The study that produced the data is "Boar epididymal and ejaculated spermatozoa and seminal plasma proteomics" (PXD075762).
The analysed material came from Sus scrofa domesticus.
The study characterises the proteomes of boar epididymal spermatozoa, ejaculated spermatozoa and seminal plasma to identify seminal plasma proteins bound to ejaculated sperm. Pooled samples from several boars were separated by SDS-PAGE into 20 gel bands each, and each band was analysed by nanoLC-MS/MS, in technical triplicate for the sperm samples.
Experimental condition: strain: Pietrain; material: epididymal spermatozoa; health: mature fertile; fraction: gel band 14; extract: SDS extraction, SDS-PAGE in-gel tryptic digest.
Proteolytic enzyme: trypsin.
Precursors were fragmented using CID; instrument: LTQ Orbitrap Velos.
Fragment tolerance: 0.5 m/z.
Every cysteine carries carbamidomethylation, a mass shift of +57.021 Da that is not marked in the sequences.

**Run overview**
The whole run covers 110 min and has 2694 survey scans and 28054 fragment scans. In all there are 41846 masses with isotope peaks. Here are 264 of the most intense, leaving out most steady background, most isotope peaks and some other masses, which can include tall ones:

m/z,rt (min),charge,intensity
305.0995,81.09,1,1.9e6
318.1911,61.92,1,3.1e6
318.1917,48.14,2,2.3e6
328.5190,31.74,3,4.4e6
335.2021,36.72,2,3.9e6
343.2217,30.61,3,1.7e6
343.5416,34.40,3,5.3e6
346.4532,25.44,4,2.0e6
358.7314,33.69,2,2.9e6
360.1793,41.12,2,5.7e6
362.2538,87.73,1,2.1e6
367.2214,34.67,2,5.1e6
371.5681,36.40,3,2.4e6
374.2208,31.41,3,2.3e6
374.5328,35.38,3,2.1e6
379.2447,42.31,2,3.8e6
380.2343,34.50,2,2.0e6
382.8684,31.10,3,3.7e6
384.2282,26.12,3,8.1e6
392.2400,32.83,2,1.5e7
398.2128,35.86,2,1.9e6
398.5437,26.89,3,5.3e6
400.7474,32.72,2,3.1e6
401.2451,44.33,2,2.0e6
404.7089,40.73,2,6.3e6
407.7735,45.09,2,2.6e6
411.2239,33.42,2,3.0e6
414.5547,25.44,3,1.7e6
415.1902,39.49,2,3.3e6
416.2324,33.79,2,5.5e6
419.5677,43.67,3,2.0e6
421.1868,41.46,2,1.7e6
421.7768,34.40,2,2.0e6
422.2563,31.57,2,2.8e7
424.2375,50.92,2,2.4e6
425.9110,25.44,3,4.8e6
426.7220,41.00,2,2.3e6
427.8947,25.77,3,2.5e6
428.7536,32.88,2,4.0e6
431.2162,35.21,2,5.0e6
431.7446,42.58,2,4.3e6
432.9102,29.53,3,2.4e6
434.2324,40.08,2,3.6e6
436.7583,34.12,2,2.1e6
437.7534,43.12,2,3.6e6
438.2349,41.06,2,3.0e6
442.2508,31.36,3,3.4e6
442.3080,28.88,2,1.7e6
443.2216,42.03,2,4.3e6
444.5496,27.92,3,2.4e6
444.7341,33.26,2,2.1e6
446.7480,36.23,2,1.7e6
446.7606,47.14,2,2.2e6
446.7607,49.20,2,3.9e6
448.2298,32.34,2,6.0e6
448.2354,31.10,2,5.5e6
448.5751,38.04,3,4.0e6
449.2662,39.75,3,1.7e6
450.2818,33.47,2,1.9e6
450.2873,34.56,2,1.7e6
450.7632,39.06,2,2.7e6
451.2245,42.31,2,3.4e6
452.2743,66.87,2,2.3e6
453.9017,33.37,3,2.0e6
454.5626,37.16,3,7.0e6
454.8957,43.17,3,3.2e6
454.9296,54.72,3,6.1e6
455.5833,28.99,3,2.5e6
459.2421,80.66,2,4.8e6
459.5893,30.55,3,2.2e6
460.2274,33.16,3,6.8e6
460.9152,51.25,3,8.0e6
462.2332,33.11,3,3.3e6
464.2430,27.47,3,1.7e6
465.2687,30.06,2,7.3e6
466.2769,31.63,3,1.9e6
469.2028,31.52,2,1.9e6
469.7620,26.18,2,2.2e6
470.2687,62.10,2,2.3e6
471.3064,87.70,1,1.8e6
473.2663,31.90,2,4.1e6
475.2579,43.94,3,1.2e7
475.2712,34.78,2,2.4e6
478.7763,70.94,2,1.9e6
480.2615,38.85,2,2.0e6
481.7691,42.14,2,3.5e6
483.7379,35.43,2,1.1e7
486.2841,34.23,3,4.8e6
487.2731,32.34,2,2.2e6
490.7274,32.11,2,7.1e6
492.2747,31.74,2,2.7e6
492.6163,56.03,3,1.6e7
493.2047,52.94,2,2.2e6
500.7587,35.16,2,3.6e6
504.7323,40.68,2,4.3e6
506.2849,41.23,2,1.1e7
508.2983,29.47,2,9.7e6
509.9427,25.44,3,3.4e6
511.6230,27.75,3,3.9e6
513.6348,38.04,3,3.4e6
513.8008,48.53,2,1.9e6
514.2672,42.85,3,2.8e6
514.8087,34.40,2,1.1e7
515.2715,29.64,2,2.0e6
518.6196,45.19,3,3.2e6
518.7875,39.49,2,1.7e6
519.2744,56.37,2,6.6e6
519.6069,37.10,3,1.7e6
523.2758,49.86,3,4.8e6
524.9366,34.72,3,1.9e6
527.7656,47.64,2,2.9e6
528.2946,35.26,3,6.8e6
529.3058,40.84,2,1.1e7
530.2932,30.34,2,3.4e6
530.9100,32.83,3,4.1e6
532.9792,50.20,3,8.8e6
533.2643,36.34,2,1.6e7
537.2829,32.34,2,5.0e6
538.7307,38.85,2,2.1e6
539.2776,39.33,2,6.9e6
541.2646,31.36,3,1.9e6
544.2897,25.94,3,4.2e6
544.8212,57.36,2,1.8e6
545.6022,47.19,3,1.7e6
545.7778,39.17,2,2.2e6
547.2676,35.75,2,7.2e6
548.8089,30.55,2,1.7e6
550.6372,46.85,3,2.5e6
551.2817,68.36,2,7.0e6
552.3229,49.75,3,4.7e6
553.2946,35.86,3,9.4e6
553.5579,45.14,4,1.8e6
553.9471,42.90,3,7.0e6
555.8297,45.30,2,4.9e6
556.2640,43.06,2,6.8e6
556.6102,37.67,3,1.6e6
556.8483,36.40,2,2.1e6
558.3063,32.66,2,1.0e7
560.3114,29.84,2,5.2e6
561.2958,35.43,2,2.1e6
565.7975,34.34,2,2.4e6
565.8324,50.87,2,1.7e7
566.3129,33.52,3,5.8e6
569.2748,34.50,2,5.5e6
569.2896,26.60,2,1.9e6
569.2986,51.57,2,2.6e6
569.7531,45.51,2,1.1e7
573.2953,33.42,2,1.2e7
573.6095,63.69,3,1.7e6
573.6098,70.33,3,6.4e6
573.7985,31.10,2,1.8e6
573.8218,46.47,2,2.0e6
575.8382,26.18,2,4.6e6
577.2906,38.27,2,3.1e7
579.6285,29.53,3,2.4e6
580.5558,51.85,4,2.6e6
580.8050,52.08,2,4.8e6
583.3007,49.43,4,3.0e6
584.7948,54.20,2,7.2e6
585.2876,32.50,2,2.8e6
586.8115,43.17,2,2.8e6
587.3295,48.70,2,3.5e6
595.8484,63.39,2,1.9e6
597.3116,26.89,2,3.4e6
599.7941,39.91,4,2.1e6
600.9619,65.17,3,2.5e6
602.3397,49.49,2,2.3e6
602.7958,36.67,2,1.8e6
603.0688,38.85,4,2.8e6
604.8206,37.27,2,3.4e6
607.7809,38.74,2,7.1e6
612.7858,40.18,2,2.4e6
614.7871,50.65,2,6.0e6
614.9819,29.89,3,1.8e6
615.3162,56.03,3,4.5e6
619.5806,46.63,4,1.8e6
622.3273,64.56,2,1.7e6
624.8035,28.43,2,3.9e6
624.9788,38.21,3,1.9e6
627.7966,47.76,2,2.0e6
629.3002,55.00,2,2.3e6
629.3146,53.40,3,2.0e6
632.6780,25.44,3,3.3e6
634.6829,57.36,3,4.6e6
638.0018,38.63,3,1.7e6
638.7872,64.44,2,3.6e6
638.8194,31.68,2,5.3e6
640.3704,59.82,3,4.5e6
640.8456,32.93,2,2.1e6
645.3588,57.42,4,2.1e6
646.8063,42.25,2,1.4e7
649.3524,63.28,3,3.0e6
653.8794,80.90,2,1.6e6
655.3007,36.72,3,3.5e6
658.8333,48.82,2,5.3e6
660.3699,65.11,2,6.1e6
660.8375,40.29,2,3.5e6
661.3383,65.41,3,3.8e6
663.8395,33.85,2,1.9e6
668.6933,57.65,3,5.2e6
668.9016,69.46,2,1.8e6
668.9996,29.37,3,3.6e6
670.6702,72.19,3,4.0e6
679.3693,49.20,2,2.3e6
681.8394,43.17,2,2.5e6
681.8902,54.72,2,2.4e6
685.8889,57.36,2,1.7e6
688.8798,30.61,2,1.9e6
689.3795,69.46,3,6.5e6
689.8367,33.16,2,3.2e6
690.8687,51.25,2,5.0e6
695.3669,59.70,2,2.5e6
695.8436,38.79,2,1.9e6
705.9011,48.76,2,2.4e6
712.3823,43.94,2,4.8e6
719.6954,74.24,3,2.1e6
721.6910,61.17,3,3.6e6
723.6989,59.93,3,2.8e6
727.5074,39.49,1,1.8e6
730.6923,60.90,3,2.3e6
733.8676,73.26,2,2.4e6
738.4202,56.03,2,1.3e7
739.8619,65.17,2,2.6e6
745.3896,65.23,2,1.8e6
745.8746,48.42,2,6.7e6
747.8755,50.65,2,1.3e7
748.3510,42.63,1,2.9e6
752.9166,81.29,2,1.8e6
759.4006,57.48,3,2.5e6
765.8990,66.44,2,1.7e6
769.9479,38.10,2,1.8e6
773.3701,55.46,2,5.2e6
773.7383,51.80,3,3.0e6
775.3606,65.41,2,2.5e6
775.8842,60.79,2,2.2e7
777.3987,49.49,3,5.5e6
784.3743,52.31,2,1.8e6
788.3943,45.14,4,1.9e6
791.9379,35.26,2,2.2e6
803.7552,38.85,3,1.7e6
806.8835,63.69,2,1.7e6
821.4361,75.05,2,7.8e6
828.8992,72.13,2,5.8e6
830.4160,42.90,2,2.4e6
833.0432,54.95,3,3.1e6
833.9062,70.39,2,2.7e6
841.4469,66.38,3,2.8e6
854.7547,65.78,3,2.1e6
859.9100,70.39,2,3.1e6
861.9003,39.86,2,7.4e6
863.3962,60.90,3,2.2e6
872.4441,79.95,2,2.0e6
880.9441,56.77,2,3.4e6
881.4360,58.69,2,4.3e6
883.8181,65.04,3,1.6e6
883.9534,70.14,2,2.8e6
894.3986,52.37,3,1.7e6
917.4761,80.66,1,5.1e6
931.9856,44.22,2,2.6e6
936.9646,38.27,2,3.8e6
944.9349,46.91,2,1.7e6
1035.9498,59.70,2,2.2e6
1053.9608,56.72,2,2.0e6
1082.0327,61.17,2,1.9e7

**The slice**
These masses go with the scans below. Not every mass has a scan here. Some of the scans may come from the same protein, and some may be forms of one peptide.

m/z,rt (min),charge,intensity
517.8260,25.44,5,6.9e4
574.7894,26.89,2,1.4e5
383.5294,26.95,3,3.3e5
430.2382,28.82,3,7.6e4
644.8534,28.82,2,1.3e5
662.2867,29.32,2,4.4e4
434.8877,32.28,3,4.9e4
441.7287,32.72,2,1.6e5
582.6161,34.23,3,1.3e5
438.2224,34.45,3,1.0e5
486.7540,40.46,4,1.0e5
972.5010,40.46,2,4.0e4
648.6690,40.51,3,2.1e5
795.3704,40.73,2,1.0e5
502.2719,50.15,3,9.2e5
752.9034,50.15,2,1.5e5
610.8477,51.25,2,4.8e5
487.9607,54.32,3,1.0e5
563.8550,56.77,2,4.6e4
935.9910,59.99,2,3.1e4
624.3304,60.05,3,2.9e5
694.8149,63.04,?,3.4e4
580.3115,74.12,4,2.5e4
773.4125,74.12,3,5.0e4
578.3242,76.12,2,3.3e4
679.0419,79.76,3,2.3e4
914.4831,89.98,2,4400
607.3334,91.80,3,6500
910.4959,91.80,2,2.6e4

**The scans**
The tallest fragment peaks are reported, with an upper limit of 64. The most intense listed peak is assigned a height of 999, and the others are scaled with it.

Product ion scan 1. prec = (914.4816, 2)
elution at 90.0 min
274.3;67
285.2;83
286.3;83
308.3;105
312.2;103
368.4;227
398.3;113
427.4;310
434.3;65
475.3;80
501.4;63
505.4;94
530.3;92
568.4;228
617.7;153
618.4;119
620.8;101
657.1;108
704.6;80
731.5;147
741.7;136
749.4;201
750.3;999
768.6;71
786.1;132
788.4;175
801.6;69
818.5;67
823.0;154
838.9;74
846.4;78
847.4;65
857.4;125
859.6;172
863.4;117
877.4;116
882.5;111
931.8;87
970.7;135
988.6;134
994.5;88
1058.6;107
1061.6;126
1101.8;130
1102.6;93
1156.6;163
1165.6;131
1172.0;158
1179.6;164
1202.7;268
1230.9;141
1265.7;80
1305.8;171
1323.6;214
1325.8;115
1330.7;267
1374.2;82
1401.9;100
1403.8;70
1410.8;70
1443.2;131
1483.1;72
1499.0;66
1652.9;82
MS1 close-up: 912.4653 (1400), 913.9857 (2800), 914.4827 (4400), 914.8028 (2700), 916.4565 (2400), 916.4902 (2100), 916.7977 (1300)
Assignment: WAAPAQTLEQIICAVR at M+1 (0.99)
Matched peaks: 274.3 y2; 398.3 a4; 505.4 y4; 618.4 y5; 657.1 y11-H2O^2; 731.5 y6; 750.3 y13^2; 859.6 y7; 988.6 y8; 1101.8 y9; 1102.6 y9 M+1; 1202.7 y10; 1330.7 y11; 1401.9 y12; 1499.0 y13; 1652.9 b15

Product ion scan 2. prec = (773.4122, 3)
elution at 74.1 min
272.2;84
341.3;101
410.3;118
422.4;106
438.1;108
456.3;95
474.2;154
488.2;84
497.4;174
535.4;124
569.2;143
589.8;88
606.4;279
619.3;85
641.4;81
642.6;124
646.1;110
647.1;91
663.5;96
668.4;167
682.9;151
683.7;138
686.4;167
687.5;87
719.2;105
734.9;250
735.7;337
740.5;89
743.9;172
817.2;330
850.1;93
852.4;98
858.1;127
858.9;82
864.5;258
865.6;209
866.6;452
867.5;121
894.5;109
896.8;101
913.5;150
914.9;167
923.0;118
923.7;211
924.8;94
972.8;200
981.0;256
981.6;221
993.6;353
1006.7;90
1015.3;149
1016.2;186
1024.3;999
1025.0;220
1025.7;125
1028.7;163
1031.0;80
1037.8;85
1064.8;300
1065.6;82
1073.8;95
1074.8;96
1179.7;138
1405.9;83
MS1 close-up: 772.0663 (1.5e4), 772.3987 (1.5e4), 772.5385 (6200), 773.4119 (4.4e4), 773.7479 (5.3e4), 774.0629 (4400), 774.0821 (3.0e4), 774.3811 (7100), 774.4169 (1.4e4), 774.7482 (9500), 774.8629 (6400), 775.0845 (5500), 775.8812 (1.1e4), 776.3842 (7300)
Assignment: N[Deamidated]GVSDIVKVNLNAEEEALFKK (0.99)
Matched peaks: 272.2 b3; 422.4 y3; 456.3 b5-H2O; 474.2 b5; 497.4 y8^2; 535.4 y4; 589.8 y10^2; 606.4 y5; 663.5 b13^2; 668.4 b7-H2O; 686.4 b7; 687.5 b7 M+1; 817.2 y14^2; 864.5 y7; 866.6 y15^2; 913.5 b9; 923.0 y16^2; 993.6 y8; 1015.3 y18-H2O^2; 1024.3 y18^2; 1064.8 y9 or y19-H2O^2; 1073.8 y19^2; 1405.9 y12

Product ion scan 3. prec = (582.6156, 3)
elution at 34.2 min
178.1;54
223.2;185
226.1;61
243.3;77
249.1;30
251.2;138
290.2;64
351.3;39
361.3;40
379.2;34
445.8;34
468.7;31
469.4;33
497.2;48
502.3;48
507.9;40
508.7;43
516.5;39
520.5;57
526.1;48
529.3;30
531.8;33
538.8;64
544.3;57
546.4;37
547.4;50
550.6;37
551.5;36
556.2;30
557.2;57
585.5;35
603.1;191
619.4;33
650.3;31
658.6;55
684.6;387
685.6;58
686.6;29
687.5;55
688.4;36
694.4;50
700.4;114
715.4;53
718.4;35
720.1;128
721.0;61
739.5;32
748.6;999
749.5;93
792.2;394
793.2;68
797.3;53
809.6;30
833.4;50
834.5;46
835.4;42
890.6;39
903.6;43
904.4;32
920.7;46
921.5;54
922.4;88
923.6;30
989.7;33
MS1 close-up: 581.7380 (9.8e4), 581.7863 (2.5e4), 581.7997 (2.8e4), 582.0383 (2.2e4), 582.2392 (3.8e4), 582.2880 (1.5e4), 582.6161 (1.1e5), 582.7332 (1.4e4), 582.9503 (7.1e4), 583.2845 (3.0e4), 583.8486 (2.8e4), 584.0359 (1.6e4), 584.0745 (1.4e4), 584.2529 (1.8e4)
Assignment: YSGAYGASVSEEELKR (0.99)
Matched peaks: 223.2 a2; 251.2 b2; 538.8 y9^2; 603.1 y11^2; 684.6 y12^2; 720.1 y13^2; 748.6 y14^2; 792.2 y15^2

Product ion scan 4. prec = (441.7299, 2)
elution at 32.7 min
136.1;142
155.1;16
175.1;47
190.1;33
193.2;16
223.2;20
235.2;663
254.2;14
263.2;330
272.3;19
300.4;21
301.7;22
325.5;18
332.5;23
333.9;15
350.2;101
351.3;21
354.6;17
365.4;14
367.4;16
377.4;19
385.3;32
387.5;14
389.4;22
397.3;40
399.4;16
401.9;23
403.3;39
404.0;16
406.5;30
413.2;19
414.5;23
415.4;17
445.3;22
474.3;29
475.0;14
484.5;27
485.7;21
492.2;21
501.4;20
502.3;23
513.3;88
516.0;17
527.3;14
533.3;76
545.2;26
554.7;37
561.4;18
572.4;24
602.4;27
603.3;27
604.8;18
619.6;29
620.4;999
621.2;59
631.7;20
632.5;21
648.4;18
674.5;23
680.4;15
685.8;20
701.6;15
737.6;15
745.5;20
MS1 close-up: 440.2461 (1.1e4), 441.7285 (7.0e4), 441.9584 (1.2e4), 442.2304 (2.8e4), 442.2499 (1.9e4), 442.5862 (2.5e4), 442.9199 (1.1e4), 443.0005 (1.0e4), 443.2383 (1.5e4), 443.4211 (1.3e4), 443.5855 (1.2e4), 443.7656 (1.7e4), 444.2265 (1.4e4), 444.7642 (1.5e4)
Assignment: no confident match

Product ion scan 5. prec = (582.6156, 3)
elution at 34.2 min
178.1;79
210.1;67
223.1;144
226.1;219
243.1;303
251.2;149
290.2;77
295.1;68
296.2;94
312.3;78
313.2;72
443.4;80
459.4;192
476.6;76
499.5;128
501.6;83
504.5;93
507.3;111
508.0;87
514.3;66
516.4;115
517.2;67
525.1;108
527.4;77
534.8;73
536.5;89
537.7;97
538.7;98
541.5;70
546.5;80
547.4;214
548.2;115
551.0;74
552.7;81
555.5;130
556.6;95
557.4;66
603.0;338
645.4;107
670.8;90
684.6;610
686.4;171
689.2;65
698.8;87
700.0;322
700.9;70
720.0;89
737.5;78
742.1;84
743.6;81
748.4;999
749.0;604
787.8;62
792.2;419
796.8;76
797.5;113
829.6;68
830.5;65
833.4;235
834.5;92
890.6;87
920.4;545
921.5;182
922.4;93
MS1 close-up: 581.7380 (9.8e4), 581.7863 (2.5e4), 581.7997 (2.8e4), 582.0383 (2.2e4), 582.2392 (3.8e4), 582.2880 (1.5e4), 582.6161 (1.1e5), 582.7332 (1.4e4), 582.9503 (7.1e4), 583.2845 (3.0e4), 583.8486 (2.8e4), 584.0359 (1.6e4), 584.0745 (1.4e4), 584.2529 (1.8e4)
The same precursor as scan 3 and at about the same time. Shared peaks include that scan's b2, y9^2, y11^2, y12^2, y13^2, y14^2 and y15^2.
Assignment: YSGAYGASVSEEELKR (0.90)
Matched peaks: 223.1 a2; 251.2 b2; 290.2 b3-H2O; 499.5 y14^3; 527.4 y4-H2O; 538.7 y9^2; 603.0 y11^2; 684.6 y12^2; 720.0 y13^2; 748.4 y14^2; 792.2 y15^2; 890.6 y7

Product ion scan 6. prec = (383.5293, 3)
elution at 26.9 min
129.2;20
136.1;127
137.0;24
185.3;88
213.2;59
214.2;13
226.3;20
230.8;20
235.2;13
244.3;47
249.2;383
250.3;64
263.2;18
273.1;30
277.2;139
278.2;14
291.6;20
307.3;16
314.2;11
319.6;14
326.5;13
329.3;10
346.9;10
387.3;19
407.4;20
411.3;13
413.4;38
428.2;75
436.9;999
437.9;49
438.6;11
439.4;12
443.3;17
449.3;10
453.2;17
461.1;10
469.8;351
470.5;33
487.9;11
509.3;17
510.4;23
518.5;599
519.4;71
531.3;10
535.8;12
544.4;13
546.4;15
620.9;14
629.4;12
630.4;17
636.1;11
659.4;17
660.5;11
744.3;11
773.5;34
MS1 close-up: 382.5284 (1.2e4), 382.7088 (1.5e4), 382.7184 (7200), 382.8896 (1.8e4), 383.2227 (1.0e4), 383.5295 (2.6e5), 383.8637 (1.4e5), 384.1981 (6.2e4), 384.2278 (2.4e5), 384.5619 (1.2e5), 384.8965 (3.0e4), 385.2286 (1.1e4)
Assignment: LYVNDHYPK (0.99)
Matched peaks: 129.2 y1-H2O; 136.1 Imm-Y; 226.3 y2-H2O; 244.3 y2; 249.2 a2; 273.1 y4^2; 277.2 b2; 407.4 y3; 436.9 y7^2; 518.5 y8^2; 773.5 y6

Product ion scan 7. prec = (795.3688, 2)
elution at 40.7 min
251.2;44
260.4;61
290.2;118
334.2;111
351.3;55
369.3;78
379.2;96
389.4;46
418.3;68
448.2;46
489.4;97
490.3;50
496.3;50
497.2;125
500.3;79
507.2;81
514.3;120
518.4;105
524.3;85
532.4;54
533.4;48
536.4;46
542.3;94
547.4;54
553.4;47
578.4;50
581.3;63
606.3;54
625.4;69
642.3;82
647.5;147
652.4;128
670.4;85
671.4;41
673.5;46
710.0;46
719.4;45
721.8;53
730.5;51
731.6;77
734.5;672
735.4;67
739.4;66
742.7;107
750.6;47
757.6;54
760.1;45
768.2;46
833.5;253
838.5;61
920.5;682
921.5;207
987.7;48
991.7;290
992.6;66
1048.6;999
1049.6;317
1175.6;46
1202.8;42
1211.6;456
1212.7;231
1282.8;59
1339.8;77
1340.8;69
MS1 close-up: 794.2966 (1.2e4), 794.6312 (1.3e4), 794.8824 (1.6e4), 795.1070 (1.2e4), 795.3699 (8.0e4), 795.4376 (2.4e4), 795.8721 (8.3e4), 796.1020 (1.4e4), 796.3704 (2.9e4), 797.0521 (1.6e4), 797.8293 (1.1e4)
Assignment: YSGAYGASVSEEELK (0.99)
Matched peaks: 251.2 b2; 290.2 b3-H2O; 351.3 a4; 379.2 b4; 389.4 y3; 500.3 y4-H2O; 514.3 a5; 518.4 y4; 524.3 b5-H2O; 542.3 b5; 581.3 b6-H2O; 647.5 y5; 652.4 b7-H2O; 670.4 b7; 671.4 b7 M+1; 734.5 y6; 735.4 y6 M+1; 739.4 b8-H2O; 833.5 y7; 838.5 b9-H2O; 920.5 y8; 921.5 y8 M+1; 991.7 y9; 992.6 y9 M+1; 1048.6 y10; 1049.6 y10 M+1; 1211.6 y11; 1212.7 y11 M+1; 1282.8 y12; 1339.8 y13; 1340.8 y13 M+1

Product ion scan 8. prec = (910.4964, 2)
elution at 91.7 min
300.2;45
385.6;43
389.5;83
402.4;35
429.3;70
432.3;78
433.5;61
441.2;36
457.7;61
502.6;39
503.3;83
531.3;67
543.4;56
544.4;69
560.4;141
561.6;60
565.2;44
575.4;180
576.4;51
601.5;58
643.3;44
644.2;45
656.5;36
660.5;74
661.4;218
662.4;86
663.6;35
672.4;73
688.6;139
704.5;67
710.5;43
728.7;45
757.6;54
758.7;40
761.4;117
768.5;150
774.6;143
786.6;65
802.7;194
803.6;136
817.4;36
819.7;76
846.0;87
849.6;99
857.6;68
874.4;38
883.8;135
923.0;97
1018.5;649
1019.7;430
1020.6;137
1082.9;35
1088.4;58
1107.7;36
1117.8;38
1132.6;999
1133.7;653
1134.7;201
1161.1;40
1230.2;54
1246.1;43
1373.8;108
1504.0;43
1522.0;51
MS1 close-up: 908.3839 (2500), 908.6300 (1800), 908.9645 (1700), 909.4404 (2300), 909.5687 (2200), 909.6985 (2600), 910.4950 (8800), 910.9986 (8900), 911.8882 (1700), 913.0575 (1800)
Assignment: WIFQINPFLTQVTGR (0.99)
Matched peaks: 300.2 b2; 429.3 b3-H2O; 432.3 y4; 543.4 y5-NH3; 560.4 y5; 561.6 y5 M+1; 575.4 b4; 576.4 b4 M+1; 660.5 a5; 661.4 y6; 662.4 y6 M+1; 688.6 b5; 761.4 y13^2; 774.6 y7 or a6; 1018.5 y9; 1019.7 y9 M+1; 1132.6 y10; 1133.7 y10 M+1; 1373.8 y12

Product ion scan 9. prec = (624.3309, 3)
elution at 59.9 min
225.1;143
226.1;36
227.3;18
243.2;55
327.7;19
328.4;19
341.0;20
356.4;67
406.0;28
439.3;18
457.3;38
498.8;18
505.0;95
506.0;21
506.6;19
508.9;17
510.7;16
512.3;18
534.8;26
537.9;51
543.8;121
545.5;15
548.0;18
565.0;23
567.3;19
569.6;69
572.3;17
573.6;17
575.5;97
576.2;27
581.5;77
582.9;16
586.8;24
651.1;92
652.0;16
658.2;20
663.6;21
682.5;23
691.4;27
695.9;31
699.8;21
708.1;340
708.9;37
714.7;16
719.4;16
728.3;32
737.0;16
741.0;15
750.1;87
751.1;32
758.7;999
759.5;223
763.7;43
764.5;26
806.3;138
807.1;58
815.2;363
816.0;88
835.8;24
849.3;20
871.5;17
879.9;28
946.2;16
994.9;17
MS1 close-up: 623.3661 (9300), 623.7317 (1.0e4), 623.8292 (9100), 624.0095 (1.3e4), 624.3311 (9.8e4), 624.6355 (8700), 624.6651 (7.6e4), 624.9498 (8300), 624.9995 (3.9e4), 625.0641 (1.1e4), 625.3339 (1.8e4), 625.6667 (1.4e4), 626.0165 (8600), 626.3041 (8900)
Assignment: [Acetyl]-SLLTNYEGLRHQIER (0.99)
Matched peaks: 225.1 b2-H2O; 243.2 b2; 356.4 b3; 457.3 b4; 505.0 y8^2; 543.8 y13^3; 569.6 y9^2; 575.5 y14-H2O^3; 651.1 y10^2; 682.5 y5; 708.1 y11^2; 758.7 y12^2; 806.3 y13-H2O^2 or y13-NH3^2; 815.2 y13^2

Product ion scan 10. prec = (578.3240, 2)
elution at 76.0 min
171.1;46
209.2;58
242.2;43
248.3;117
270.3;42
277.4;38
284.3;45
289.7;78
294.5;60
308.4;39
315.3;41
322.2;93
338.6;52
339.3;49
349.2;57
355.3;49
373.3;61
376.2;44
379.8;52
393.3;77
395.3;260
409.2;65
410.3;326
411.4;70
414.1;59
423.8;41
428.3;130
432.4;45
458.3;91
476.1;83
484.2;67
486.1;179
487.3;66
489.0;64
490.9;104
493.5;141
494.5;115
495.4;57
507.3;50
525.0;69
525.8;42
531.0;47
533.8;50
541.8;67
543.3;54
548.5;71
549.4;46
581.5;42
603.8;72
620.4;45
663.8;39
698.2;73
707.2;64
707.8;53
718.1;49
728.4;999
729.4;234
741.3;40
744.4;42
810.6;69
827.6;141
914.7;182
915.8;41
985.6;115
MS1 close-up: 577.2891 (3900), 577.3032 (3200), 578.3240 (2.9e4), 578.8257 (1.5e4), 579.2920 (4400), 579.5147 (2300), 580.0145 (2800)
Assignment: GLASVFSVFTK (0.99)
Matched peaks: 242.2 b3; 248.3 y2; 395.3 y3; 410.3 b5-H2O; 411.4 b5-H2O M+1; 428.3 b5; 493.5 y9^2; 581.5 y5; 728.4 y6; 729.4 y6 M+1; 810.6 y7-NH3; 827.6 y7; 914.7 y8; 915.8 y8 M+1; 985.6 y9

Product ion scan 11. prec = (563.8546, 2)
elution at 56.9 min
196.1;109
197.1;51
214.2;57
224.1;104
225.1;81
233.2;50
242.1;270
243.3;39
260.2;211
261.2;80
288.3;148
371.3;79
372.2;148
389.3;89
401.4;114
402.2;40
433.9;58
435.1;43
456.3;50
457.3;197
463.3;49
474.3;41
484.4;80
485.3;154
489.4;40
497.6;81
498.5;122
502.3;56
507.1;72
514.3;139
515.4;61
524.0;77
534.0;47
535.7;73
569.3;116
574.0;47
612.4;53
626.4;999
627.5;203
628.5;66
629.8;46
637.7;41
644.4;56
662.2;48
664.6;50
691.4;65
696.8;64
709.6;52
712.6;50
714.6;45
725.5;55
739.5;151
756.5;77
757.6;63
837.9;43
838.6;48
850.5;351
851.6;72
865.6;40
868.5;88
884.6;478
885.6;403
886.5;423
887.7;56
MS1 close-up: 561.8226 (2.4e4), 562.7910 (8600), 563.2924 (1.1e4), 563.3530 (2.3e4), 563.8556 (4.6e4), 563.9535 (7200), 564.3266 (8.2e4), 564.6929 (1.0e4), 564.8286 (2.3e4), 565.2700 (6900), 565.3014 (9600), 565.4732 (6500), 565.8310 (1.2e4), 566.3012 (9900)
Assignment: IQQEILLLR at M+1 (0.99)
Matched peaks: 214.2 a2; 224.1 b2-H2O; 242.1 b2; 288.3 y2; 401.4 y3; 402.2 y3 M+1; 514.3 y4; 515.4 y4 M+1; 612.4 b5; 627.5 y5; 628.5 y5 M+1; 725.5 b6; 739.5 y6-NH3; 756.5 y6; 838.6 b7; 884.6 y7

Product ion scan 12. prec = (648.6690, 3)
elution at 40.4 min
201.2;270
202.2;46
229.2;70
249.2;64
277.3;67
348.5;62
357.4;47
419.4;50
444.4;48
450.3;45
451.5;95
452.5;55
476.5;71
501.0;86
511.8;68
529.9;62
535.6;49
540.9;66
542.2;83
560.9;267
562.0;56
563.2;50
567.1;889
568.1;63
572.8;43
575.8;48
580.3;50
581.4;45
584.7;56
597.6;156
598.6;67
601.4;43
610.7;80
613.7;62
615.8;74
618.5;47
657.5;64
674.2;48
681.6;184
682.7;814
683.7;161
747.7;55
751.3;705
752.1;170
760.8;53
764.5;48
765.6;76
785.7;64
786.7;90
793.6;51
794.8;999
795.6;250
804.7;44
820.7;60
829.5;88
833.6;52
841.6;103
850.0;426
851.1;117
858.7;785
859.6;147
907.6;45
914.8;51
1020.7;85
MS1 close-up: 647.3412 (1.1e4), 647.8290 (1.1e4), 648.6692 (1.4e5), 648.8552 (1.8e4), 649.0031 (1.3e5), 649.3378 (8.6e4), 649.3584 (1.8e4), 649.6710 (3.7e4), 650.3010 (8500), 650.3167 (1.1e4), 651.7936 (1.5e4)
Assignment: DIQSHGIIRNETEYLR (0.99)
Matched peaks: 201.2 a2; 229.2 b2; 357.4 b3; 444.4 b4; 451.5 y3; 540.9 y8^2; 580.3 y4; 597.6 y9^2; 610.7 y15^3; 681.6 y5; 682.7 y11^2; 747.7 b13^2; 751.3 y12^2; 794.8 y13^2; 858.7 y14^2; 1020.7 b9

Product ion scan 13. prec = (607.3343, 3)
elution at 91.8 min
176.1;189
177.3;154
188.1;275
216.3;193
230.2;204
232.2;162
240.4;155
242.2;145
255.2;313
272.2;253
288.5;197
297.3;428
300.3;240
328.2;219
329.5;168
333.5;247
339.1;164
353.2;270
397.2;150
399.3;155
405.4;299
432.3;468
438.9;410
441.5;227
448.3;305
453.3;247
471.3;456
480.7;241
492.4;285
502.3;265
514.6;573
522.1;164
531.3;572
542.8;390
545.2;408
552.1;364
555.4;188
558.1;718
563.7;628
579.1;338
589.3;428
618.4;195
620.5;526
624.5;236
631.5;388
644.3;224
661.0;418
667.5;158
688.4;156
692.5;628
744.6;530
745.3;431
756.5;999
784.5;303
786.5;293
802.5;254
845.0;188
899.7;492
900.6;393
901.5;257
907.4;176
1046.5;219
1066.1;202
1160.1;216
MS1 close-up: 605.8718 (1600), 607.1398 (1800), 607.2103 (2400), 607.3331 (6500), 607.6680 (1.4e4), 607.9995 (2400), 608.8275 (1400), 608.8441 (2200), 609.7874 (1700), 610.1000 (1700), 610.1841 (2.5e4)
The same neutral mass as scan 8, at another charge and at about the same time. Shared peaks include that scan's b2, b5 and y4.
Assignment: WIFQINPFLTQVTGR (0.99)
Matched peaks: 232.2 y2; 272.2 a2; 300.3 b2; 333.5 y3; 432.3 y4; 441.5 b7-H2O^2; 644.3 y6-NH3; 688.4 b5; 744.6 b12^2; 784.5 b6-H2O; 802.5 b6; 899.7 b7; 1046.5 b8

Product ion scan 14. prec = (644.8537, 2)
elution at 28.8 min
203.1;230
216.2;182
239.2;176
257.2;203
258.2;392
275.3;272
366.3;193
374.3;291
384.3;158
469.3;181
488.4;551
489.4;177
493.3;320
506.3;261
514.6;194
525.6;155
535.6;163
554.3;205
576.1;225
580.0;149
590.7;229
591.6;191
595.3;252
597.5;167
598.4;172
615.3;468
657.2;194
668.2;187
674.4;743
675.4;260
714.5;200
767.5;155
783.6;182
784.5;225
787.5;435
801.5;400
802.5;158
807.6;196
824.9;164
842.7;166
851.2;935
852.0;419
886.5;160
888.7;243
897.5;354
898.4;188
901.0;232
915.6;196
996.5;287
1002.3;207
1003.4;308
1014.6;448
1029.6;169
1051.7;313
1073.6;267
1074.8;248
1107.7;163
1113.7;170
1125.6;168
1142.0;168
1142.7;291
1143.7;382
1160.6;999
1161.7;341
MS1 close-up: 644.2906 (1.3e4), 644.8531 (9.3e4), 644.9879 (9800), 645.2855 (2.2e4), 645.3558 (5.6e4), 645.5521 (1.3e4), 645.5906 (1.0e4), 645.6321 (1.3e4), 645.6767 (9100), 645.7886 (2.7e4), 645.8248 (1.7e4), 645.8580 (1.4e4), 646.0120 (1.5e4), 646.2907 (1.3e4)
Assignment: KSANTLWNVQK (0.99)
Matched peaks: 216.2 b2; 257.2 y2-H2O; 258.2 y2-NH3; 275.3 y2; 374.3 y3; 384.3 b4-NH3; 488.4 y4; 489.4 y4 M+1; 597.5 b6-H2O; 598.4 b6-NH3; 615.3 b6; 674.4 y5; 675.4 y5 M+1; 784.5 b7-NH3; 787.5 y6; 801.5 b7; 802.5 b7 M+1; 888.7 y7; 897.5 b8-H2O; 898.4 b8-H2O M+1; 915.6 b8; 996.5 b9-H2O; 1014.6 b9; 1073.6 y9; 1125.6 b10-NH3; 1142.7 b10; 1143.7 y10-NH3; 1160.6 y10; 1161.7 y10 M+1

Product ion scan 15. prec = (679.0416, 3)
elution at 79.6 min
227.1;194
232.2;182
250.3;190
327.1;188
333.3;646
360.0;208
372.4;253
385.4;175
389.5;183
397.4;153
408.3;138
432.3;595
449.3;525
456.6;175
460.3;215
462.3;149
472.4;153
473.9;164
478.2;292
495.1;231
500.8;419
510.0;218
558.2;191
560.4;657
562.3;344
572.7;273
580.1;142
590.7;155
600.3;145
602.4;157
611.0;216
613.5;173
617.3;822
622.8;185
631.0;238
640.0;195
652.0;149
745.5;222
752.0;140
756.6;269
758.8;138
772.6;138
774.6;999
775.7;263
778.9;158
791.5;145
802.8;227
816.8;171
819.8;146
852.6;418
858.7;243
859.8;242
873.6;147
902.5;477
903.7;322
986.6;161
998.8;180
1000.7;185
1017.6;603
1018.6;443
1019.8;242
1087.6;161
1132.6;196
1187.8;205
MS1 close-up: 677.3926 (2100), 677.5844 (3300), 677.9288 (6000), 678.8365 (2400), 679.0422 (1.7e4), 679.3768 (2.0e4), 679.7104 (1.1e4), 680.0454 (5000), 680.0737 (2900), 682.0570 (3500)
Relative to scan 13, this peptide measures about 215.12 Da heavier. Shared peaks include that scan's y2, y3 and y4. Shifted by that mass: scan 13's b6 to 1017.6 (b8 here).
Assignment: SKWIFQINPFLTQVTGR (0.99)
Matched peaks: 232.2 y2; 333.3 y3; 432.3 y4; 560.4 y5; 774.6 y7; 775.7 y7 M+1; 802.8 b13^2; 902.5 b15^2; 1017.6 b8; 1132.6 y10

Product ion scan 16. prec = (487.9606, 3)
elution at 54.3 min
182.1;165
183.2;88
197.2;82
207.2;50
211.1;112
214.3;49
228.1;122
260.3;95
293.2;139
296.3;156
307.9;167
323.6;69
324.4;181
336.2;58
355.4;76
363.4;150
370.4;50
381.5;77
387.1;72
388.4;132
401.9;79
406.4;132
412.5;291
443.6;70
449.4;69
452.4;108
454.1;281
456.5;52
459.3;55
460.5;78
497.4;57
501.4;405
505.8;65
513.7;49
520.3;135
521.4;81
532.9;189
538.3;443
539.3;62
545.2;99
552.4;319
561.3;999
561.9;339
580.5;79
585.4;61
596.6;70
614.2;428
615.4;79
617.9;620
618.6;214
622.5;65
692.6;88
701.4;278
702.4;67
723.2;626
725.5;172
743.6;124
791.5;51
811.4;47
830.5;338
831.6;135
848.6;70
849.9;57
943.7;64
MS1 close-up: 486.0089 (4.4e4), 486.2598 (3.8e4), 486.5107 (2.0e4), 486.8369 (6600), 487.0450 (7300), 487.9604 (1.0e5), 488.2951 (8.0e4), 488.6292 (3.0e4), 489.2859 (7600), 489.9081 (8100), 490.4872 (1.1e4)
Assignment: QVIGSAYEIIKLK (0.99)
Matched peaks: 211.1 b2-NH3; 228.1 b2; 260.3 y2; 307.9 y5^2; 363.4 y6-H2O^2; 388.4 y3; 412.5 y11^3; 454.1 y7^2; 501.4 y4; 532.9 y9^2; 538.3 b10^2; 552.4 y10-H2O^2; 561.3 y10^2; 614.2 y5; 615.4 y5 M+1; 617.9 y11^2; 701.4 b7-H2O; 702.4 b7-H2O M+1; 743.6 y6

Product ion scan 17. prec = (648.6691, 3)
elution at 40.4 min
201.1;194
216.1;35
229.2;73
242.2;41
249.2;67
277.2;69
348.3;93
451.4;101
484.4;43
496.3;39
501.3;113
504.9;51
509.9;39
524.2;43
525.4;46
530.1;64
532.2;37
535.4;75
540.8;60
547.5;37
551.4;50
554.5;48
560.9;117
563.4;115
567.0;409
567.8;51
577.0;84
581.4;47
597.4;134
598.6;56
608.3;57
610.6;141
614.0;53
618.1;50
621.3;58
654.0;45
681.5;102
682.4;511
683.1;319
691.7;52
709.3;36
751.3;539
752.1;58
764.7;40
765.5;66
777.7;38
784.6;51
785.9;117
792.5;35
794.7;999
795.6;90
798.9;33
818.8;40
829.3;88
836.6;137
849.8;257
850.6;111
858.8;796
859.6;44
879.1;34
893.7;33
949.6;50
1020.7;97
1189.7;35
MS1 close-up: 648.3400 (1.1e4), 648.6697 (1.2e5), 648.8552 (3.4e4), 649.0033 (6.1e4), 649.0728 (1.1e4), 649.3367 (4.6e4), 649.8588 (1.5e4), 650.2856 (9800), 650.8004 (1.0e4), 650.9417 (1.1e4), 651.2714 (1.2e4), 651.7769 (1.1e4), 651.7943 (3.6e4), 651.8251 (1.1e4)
Same precursor as scan 12 and at about the same time. Recurring here: scan 12's y5, y8^2, y9^2, y11^2, y12^2, y13^2, y14^2 and y15^3.
Assignment: DIQSHGIIRNETEYLR (0.99)
Matched peaks: 201.1 a2; 229.2 b2; 451.4 y3; 501.3 y12^3; 540.8 y8^2; 563.4 b5-H2O or y4-NH3; 581.4 b5; 597.4 y9^2; 610.6 y15^3; 621.3 b6-NH3; 654.0 y10^2; 681.5 y5; 682.4 y11^2; 683.1 b12^2; 751.3 y12^2; 792.5 y6-H2O; 794.7 y13^2; 829.3 b14^2; 858.8 y14^2; 1020.7 b9

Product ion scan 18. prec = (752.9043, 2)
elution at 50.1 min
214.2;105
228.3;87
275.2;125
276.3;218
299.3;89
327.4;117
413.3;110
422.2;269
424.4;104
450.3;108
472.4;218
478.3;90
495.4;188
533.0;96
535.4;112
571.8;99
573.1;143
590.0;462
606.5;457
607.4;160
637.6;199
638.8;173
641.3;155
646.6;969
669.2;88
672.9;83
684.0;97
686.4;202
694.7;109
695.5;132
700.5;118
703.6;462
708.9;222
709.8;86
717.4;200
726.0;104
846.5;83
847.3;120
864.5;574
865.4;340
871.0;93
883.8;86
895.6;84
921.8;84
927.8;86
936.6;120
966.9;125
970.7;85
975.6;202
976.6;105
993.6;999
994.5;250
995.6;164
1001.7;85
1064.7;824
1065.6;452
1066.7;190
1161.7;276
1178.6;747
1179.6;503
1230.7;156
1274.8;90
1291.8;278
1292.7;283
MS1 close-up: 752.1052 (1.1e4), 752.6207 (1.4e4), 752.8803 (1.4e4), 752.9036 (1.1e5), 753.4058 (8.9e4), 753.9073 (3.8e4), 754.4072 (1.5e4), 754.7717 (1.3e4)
Against scan 2, this peptide measures about 813.42 Da lighter. The peaks in common include scan 2's y3, y4, y5, y7, y8 and y10^2.
Assignment: VNLNAEEEALFKK (0.99)
Matched peaks: 214.2 b2; 275.2 y2; 299.3 a3; 327.4 b3; 413.3 a4; 422.2 y3; 495.4 b5-NH3; 533.0 y9^2; 535.4 y4; 590.0 y10^2; 606.5 y5; 607.4 y5 M+1; 641.3 b6; 646.6 y11^2; 703.6 y12^2; 846.5 y7-H2O; 864.5 y7; 865.4 y7 M+1; 975.6 y8-H2O; 976.6 y8-H2O M+1; 993.6 y8; 994.5 y8 M+1; 1064.7 y9; 1065.6 y9 M+1; 1161.7 y10-NH3; 1178.6 y10; 1179.6 y10 M+1; 1230.7 b11; 1274.8 y11-NH3; 1291.8 y11; 1292.7 y11 M+1

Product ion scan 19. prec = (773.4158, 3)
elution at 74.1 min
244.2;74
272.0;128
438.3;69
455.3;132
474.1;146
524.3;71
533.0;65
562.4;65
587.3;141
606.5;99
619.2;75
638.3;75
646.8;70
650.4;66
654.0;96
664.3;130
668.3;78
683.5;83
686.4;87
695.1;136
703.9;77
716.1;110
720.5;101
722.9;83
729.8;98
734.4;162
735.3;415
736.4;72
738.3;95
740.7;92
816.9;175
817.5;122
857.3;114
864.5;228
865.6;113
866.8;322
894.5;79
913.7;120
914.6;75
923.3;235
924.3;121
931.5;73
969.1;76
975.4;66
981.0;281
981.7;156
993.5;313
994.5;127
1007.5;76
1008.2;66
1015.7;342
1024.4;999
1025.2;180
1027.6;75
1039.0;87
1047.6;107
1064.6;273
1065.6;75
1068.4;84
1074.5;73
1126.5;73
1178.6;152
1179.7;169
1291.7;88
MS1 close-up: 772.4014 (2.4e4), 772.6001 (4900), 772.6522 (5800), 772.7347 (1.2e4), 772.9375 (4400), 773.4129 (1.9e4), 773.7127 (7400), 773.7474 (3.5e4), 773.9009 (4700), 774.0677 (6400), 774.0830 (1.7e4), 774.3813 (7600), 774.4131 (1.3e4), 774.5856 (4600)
Same precursor as scan 2 and at about the same time. The peaks in common include that scan's b7, y5, y7, y8, y14^2, y15^2, y16^2 and y18^2.
Assignment: N[Deamidated]GVSDIVKVNLNAEEEALFKK (0.80) / NGVSDIVKVN[Deamidated]LNAEEEALFKK (0.05)
The fragments leave the site open.
Matched peaks (best match): 244.2 a3; 272.0 b3; 474.1 b5; 533.0 y9^2; 587.3 b6; 606.5 y5; 646.8 y11^2; 668.3 b7-H2O; 686.4 b7; 716.1 y19^3; 735.3 y6 or y20^3; 816.9 y14^2; 857.3 b16^2 or y15-H2O^2; 864.5 y7; 865.6 y7 M+1; 866.8 y15^2; 923.3 y16^2; 975.4 y8-H2O; 981.0 y17^2; 993.5 y8; 994.5 y8 M+1; 1024.4 y18^2; 1027.6 b10; 1047.6 y9-NH3; 1064.6 y9; 1065.6 y9 M+1; 1178.6 y10; 1291.7 y11

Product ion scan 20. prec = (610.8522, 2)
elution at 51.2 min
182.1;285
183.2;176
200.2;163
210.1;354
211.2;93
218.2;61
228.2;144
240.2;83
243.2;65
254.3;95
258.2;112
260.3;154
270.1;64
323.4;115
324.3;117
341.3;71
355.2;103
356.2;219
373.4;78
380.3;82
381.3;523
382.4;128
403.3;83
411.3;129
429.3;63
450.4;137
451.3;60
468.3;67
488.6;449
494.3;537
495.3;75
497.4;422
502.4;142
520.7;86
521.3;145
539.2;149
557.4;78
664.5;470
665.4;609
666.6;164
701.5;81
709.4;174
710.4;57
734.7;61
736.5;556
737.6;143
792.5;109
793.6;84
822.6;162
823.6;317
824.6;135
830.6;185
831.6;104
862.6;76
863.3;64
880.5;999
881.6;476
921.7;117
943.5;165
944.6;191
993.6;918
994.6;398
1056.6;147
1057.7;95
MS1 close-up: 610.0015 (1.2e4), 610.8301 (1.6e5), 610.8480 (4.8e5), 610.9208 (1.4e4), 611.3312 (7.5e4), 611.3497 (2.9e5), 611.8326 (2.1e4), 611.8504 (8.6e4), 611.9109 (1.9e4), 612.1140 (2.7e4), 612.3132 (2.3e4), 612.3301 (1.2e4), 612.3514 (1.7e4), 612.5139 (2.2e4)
Compared with scan 16, this peptide measures about 241.17 Da lighter. Shared peaks include that scan's b2 and y2. Moved by the same mass, divided by the ion's charge: scan 16's y5 to 373.4 (y3 here), y6 to 502.4 (y4 here), y11^2 to 497.4 (y9^2 here).
Assignment: QVIGSAYEIIK (0.90)
Matched peaks: 200.2 a2; 210.1 b2-H2O; 228.2 b2; 243.2 y2-NH3; 260.3 y2; 323.4 b3-H2O; 324.3 b3-NH3; 341.3 b3; 373.4 y3; 380.3 b4-H2O; 381.3 b4-NH3; 382.4 b4-NH3 M+1; 468.3 b5-NH3; 497.4 y9^2; 502.4 y4; 539.2 b6-NH3; 665.4 y5; 666.6 y5 M+1; 701.5 b7-H2O; 736.5 y6; 737.6 y6 M+1; 823.6 y7; 824.6 y7 M+1; 862.6 y8-H2O; 880.5 y8; 881.6 y8 M+1; 943.5 b9-H2O; 944.6 b9-NH3; 993.6 y9; 994.6 y9 M+1; 1056.6 b10-H2O; 1057.7 b10-H2O M+1

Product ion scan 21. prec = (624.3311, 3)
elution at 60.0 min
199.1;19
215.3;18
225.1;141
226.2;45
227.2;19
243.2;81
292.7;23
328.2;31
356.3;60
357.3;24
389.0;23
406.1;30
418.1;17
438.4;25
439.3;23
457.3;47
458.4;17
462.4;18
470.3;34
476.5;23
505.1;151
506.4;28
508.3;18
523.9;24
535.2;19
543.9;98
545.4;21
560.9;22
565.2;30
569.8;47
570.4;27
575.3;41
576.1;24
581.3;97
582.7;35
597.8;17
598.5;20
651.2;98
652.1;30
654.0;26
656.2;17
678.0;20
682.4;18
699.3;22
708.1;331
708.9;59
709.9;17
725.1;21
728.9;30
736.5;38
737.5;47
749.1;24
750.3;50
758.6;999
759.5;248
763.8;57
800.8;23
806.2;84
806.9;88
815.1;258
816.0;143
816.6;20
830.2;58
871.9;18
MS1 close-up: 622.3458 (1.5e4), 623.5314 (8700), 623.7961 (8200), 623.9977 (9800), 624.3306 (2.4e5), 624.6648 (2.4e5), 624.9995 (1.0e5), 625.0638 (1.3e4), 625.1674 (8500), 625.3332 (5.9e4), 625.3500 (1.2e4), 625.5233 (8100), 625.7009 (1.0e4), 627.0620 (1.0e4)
The same precursor as scan 9 and at about the same time. The peaks in common include scan 9's b3, b4, y8^2, y10^2, y11^2, y12^2, y13^2 and y13^3.
Assignment: [Acetyl]-SLLTNYEGLRHQIER (0.99)
Matched peaks: 225.1 b2-H2O; 243.2 b2; 328.2 a3; 356.3 b3; 457.3 b4; 458.4 b4 M+1; 476.5 y7^2; 505.1 y8^2; 543.9 y13^3; 545.4 y4; 581.3 y14^3; 651.2 y10^2; 708.1 y11^2; 758.6 y12^2; 806.2 y13-H2O^2; 815.1 y13^2

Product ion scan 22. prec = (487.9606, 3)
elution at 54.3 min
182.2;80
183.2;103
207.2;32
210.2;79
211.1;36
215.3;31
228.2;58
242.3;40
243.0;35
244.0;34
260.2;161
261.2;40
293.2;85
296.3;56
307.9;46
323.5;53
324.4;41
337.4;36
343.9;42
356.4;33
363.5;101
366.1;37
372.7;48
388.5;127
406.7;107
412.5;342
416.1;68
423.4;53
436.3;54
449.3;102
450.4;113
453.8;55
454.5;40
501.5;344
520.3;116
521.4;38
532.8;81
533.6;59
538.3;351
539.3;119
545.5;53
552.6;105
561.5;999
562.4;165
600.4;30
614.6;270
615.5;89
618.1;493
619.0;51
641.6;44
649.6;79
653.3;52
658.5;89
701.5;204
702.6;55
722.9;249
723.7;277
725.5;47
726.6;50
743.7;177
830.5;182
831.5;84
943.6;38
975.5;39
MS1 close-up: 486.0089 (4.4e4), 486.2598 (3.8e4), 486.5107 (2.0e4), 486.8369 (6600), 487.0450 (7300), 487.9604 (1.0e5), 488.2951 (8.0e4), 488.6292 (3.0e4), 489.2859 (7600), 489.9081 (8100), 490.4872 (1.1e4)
The same precursor as scan 16 and at about the same time. Recurring here: scan 16's y4, y5, y6, y7^2, y9^2, y10^2, y11^2 and y11^3.
Assignment: QVIGSAYEIIKLK (0.99)
Matched peaks: 210.2 b2-H2O; 228.2 b2; 260.2 y2; 363.5 y6-H2O^2; 372.7 y6^2; 388.5 y3; 412.5 y11^3; 453.8 y7^2; 501.5 y4; 532.8 y9^2; 552.6 y10-H2O^2; 561.5 y10^2; 614.6 y5; 615.5 y5 M+1; 618.1 y11^2; 658.5 b12^2 or y12-H2O^2; 701.5 b7-H2O; 702.6 b7-H2O M+1; 743.7 y6; 830.5 b8-H2O; 831.5 b8-H2O M+1; 943.6 b9-H2O

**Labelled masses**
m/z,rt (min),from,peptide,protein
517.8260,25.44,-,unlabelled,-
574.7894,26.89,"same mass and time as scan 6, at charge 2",LYVNDHYPK,CAPZA3
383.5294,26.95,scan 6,LYVNDHYPK,CAPZA3
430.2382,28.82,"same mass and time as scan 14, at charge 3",KSANTLWNVQK,LDHC
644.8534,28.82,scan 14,KSANTLWNVQK,LDHC
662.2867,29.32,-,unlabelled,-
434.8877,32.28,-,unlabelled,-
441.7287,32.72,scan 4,unlabelled,-
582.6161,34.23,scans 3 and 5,YSGAYGASVSEEELKR,CHCHD3
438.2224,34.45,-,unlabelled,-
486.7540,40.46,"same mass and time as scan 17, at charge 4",DIQSHGIIRNETEYLR,CAPZA3
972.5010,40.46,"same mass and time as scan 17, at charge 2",DIQSHGIIRNETEYLR,CAPZA3
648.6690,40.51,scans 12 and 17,DIQSHGIIRNETEYLR,CAPZA3
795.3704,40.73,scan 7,YSGAYGASVSEEELK,CHCHD3
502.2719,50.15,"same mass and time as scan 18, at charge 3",VNLNAEEEALFKK,LDHC
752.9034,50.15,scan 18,VNLNAEEEALFKK,LDHC
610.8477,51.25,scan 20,QVIGSAYEIIK,LDHC
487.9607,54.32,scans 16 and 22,QVIGSAYEIIKLK,LDHC
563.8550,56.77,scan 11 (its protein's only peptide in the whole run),IQQEILLLR at M+1,IQCD (rests on one peptide)
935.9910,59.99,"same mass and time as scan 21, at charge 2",[Acetyl]-SLLTNYEGLRHQIER,Speriolin (A0A8D0NCJ6)
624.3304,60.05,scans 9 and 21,[Acetyl]-SLLTNYEGLRHQIER,Speriolin (A0A8D0NCJ6)
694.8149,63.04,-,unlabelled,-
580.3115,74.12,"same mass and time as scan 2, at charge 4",N[Deamidated]GVSDIVKVNLNAEEEALFKK,LDHC
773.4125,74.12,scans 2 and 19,N[Deamidated]GVSDIVKVNLNAEEEALFKK,LDHC
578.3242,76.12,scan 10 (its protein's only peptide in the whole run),GLASVFSVFTK,Tumor necrosis factor alpha-induced protein 2 (A0A4X1TTY6) (rests on one peptide)
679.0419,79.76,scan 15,SKWIFQINPFLTQVTGR,CAPZA3
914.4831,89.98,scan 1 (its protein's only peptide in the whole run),WAAPAQTLEQIICAVR at M+1,Tumor necrosis factor alpha-induced protein 2 (A0A4X1TTY6) (rests on one peptide)
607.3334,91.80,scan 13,WIFQINPFLTQVTGR,CAPZA3
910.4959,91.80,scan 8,WIFQINPFLTQVTGR,CAPZA3

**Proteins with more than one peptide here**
- Scans 1 and 10: 2 peptides of Tumor necrosis factor alpha-induced protein 2 (A0A4X1TTY6). These scans cover residues 76-86 and 531-546 of its 700 residues.
- Scans 2, 14, 16, 18, 19, 20 and 22: 5 peptides of L-lactate dehydrogenase C chain (LDHC, Q9TSX5). These scans cover residues 233-245 and 298-328 of its 332 residues.
- Scans 3, 5 and 7: 2 peptides of Coiled-coil-helix-coiled-coil-helix domain containing 3 (CHCHD3, A0A8D1M9Z1). These scans cover residues 49-64 of its 416 residues.
- Scans 6, 8, 12, 13, 15 and 17: 4 peptides of F-actin-capping protein subunit alpha (CAPZA3, A0A8D0M9B4). These scans cover residues 103-118, 127-135 and 171-187 of its 298 residues.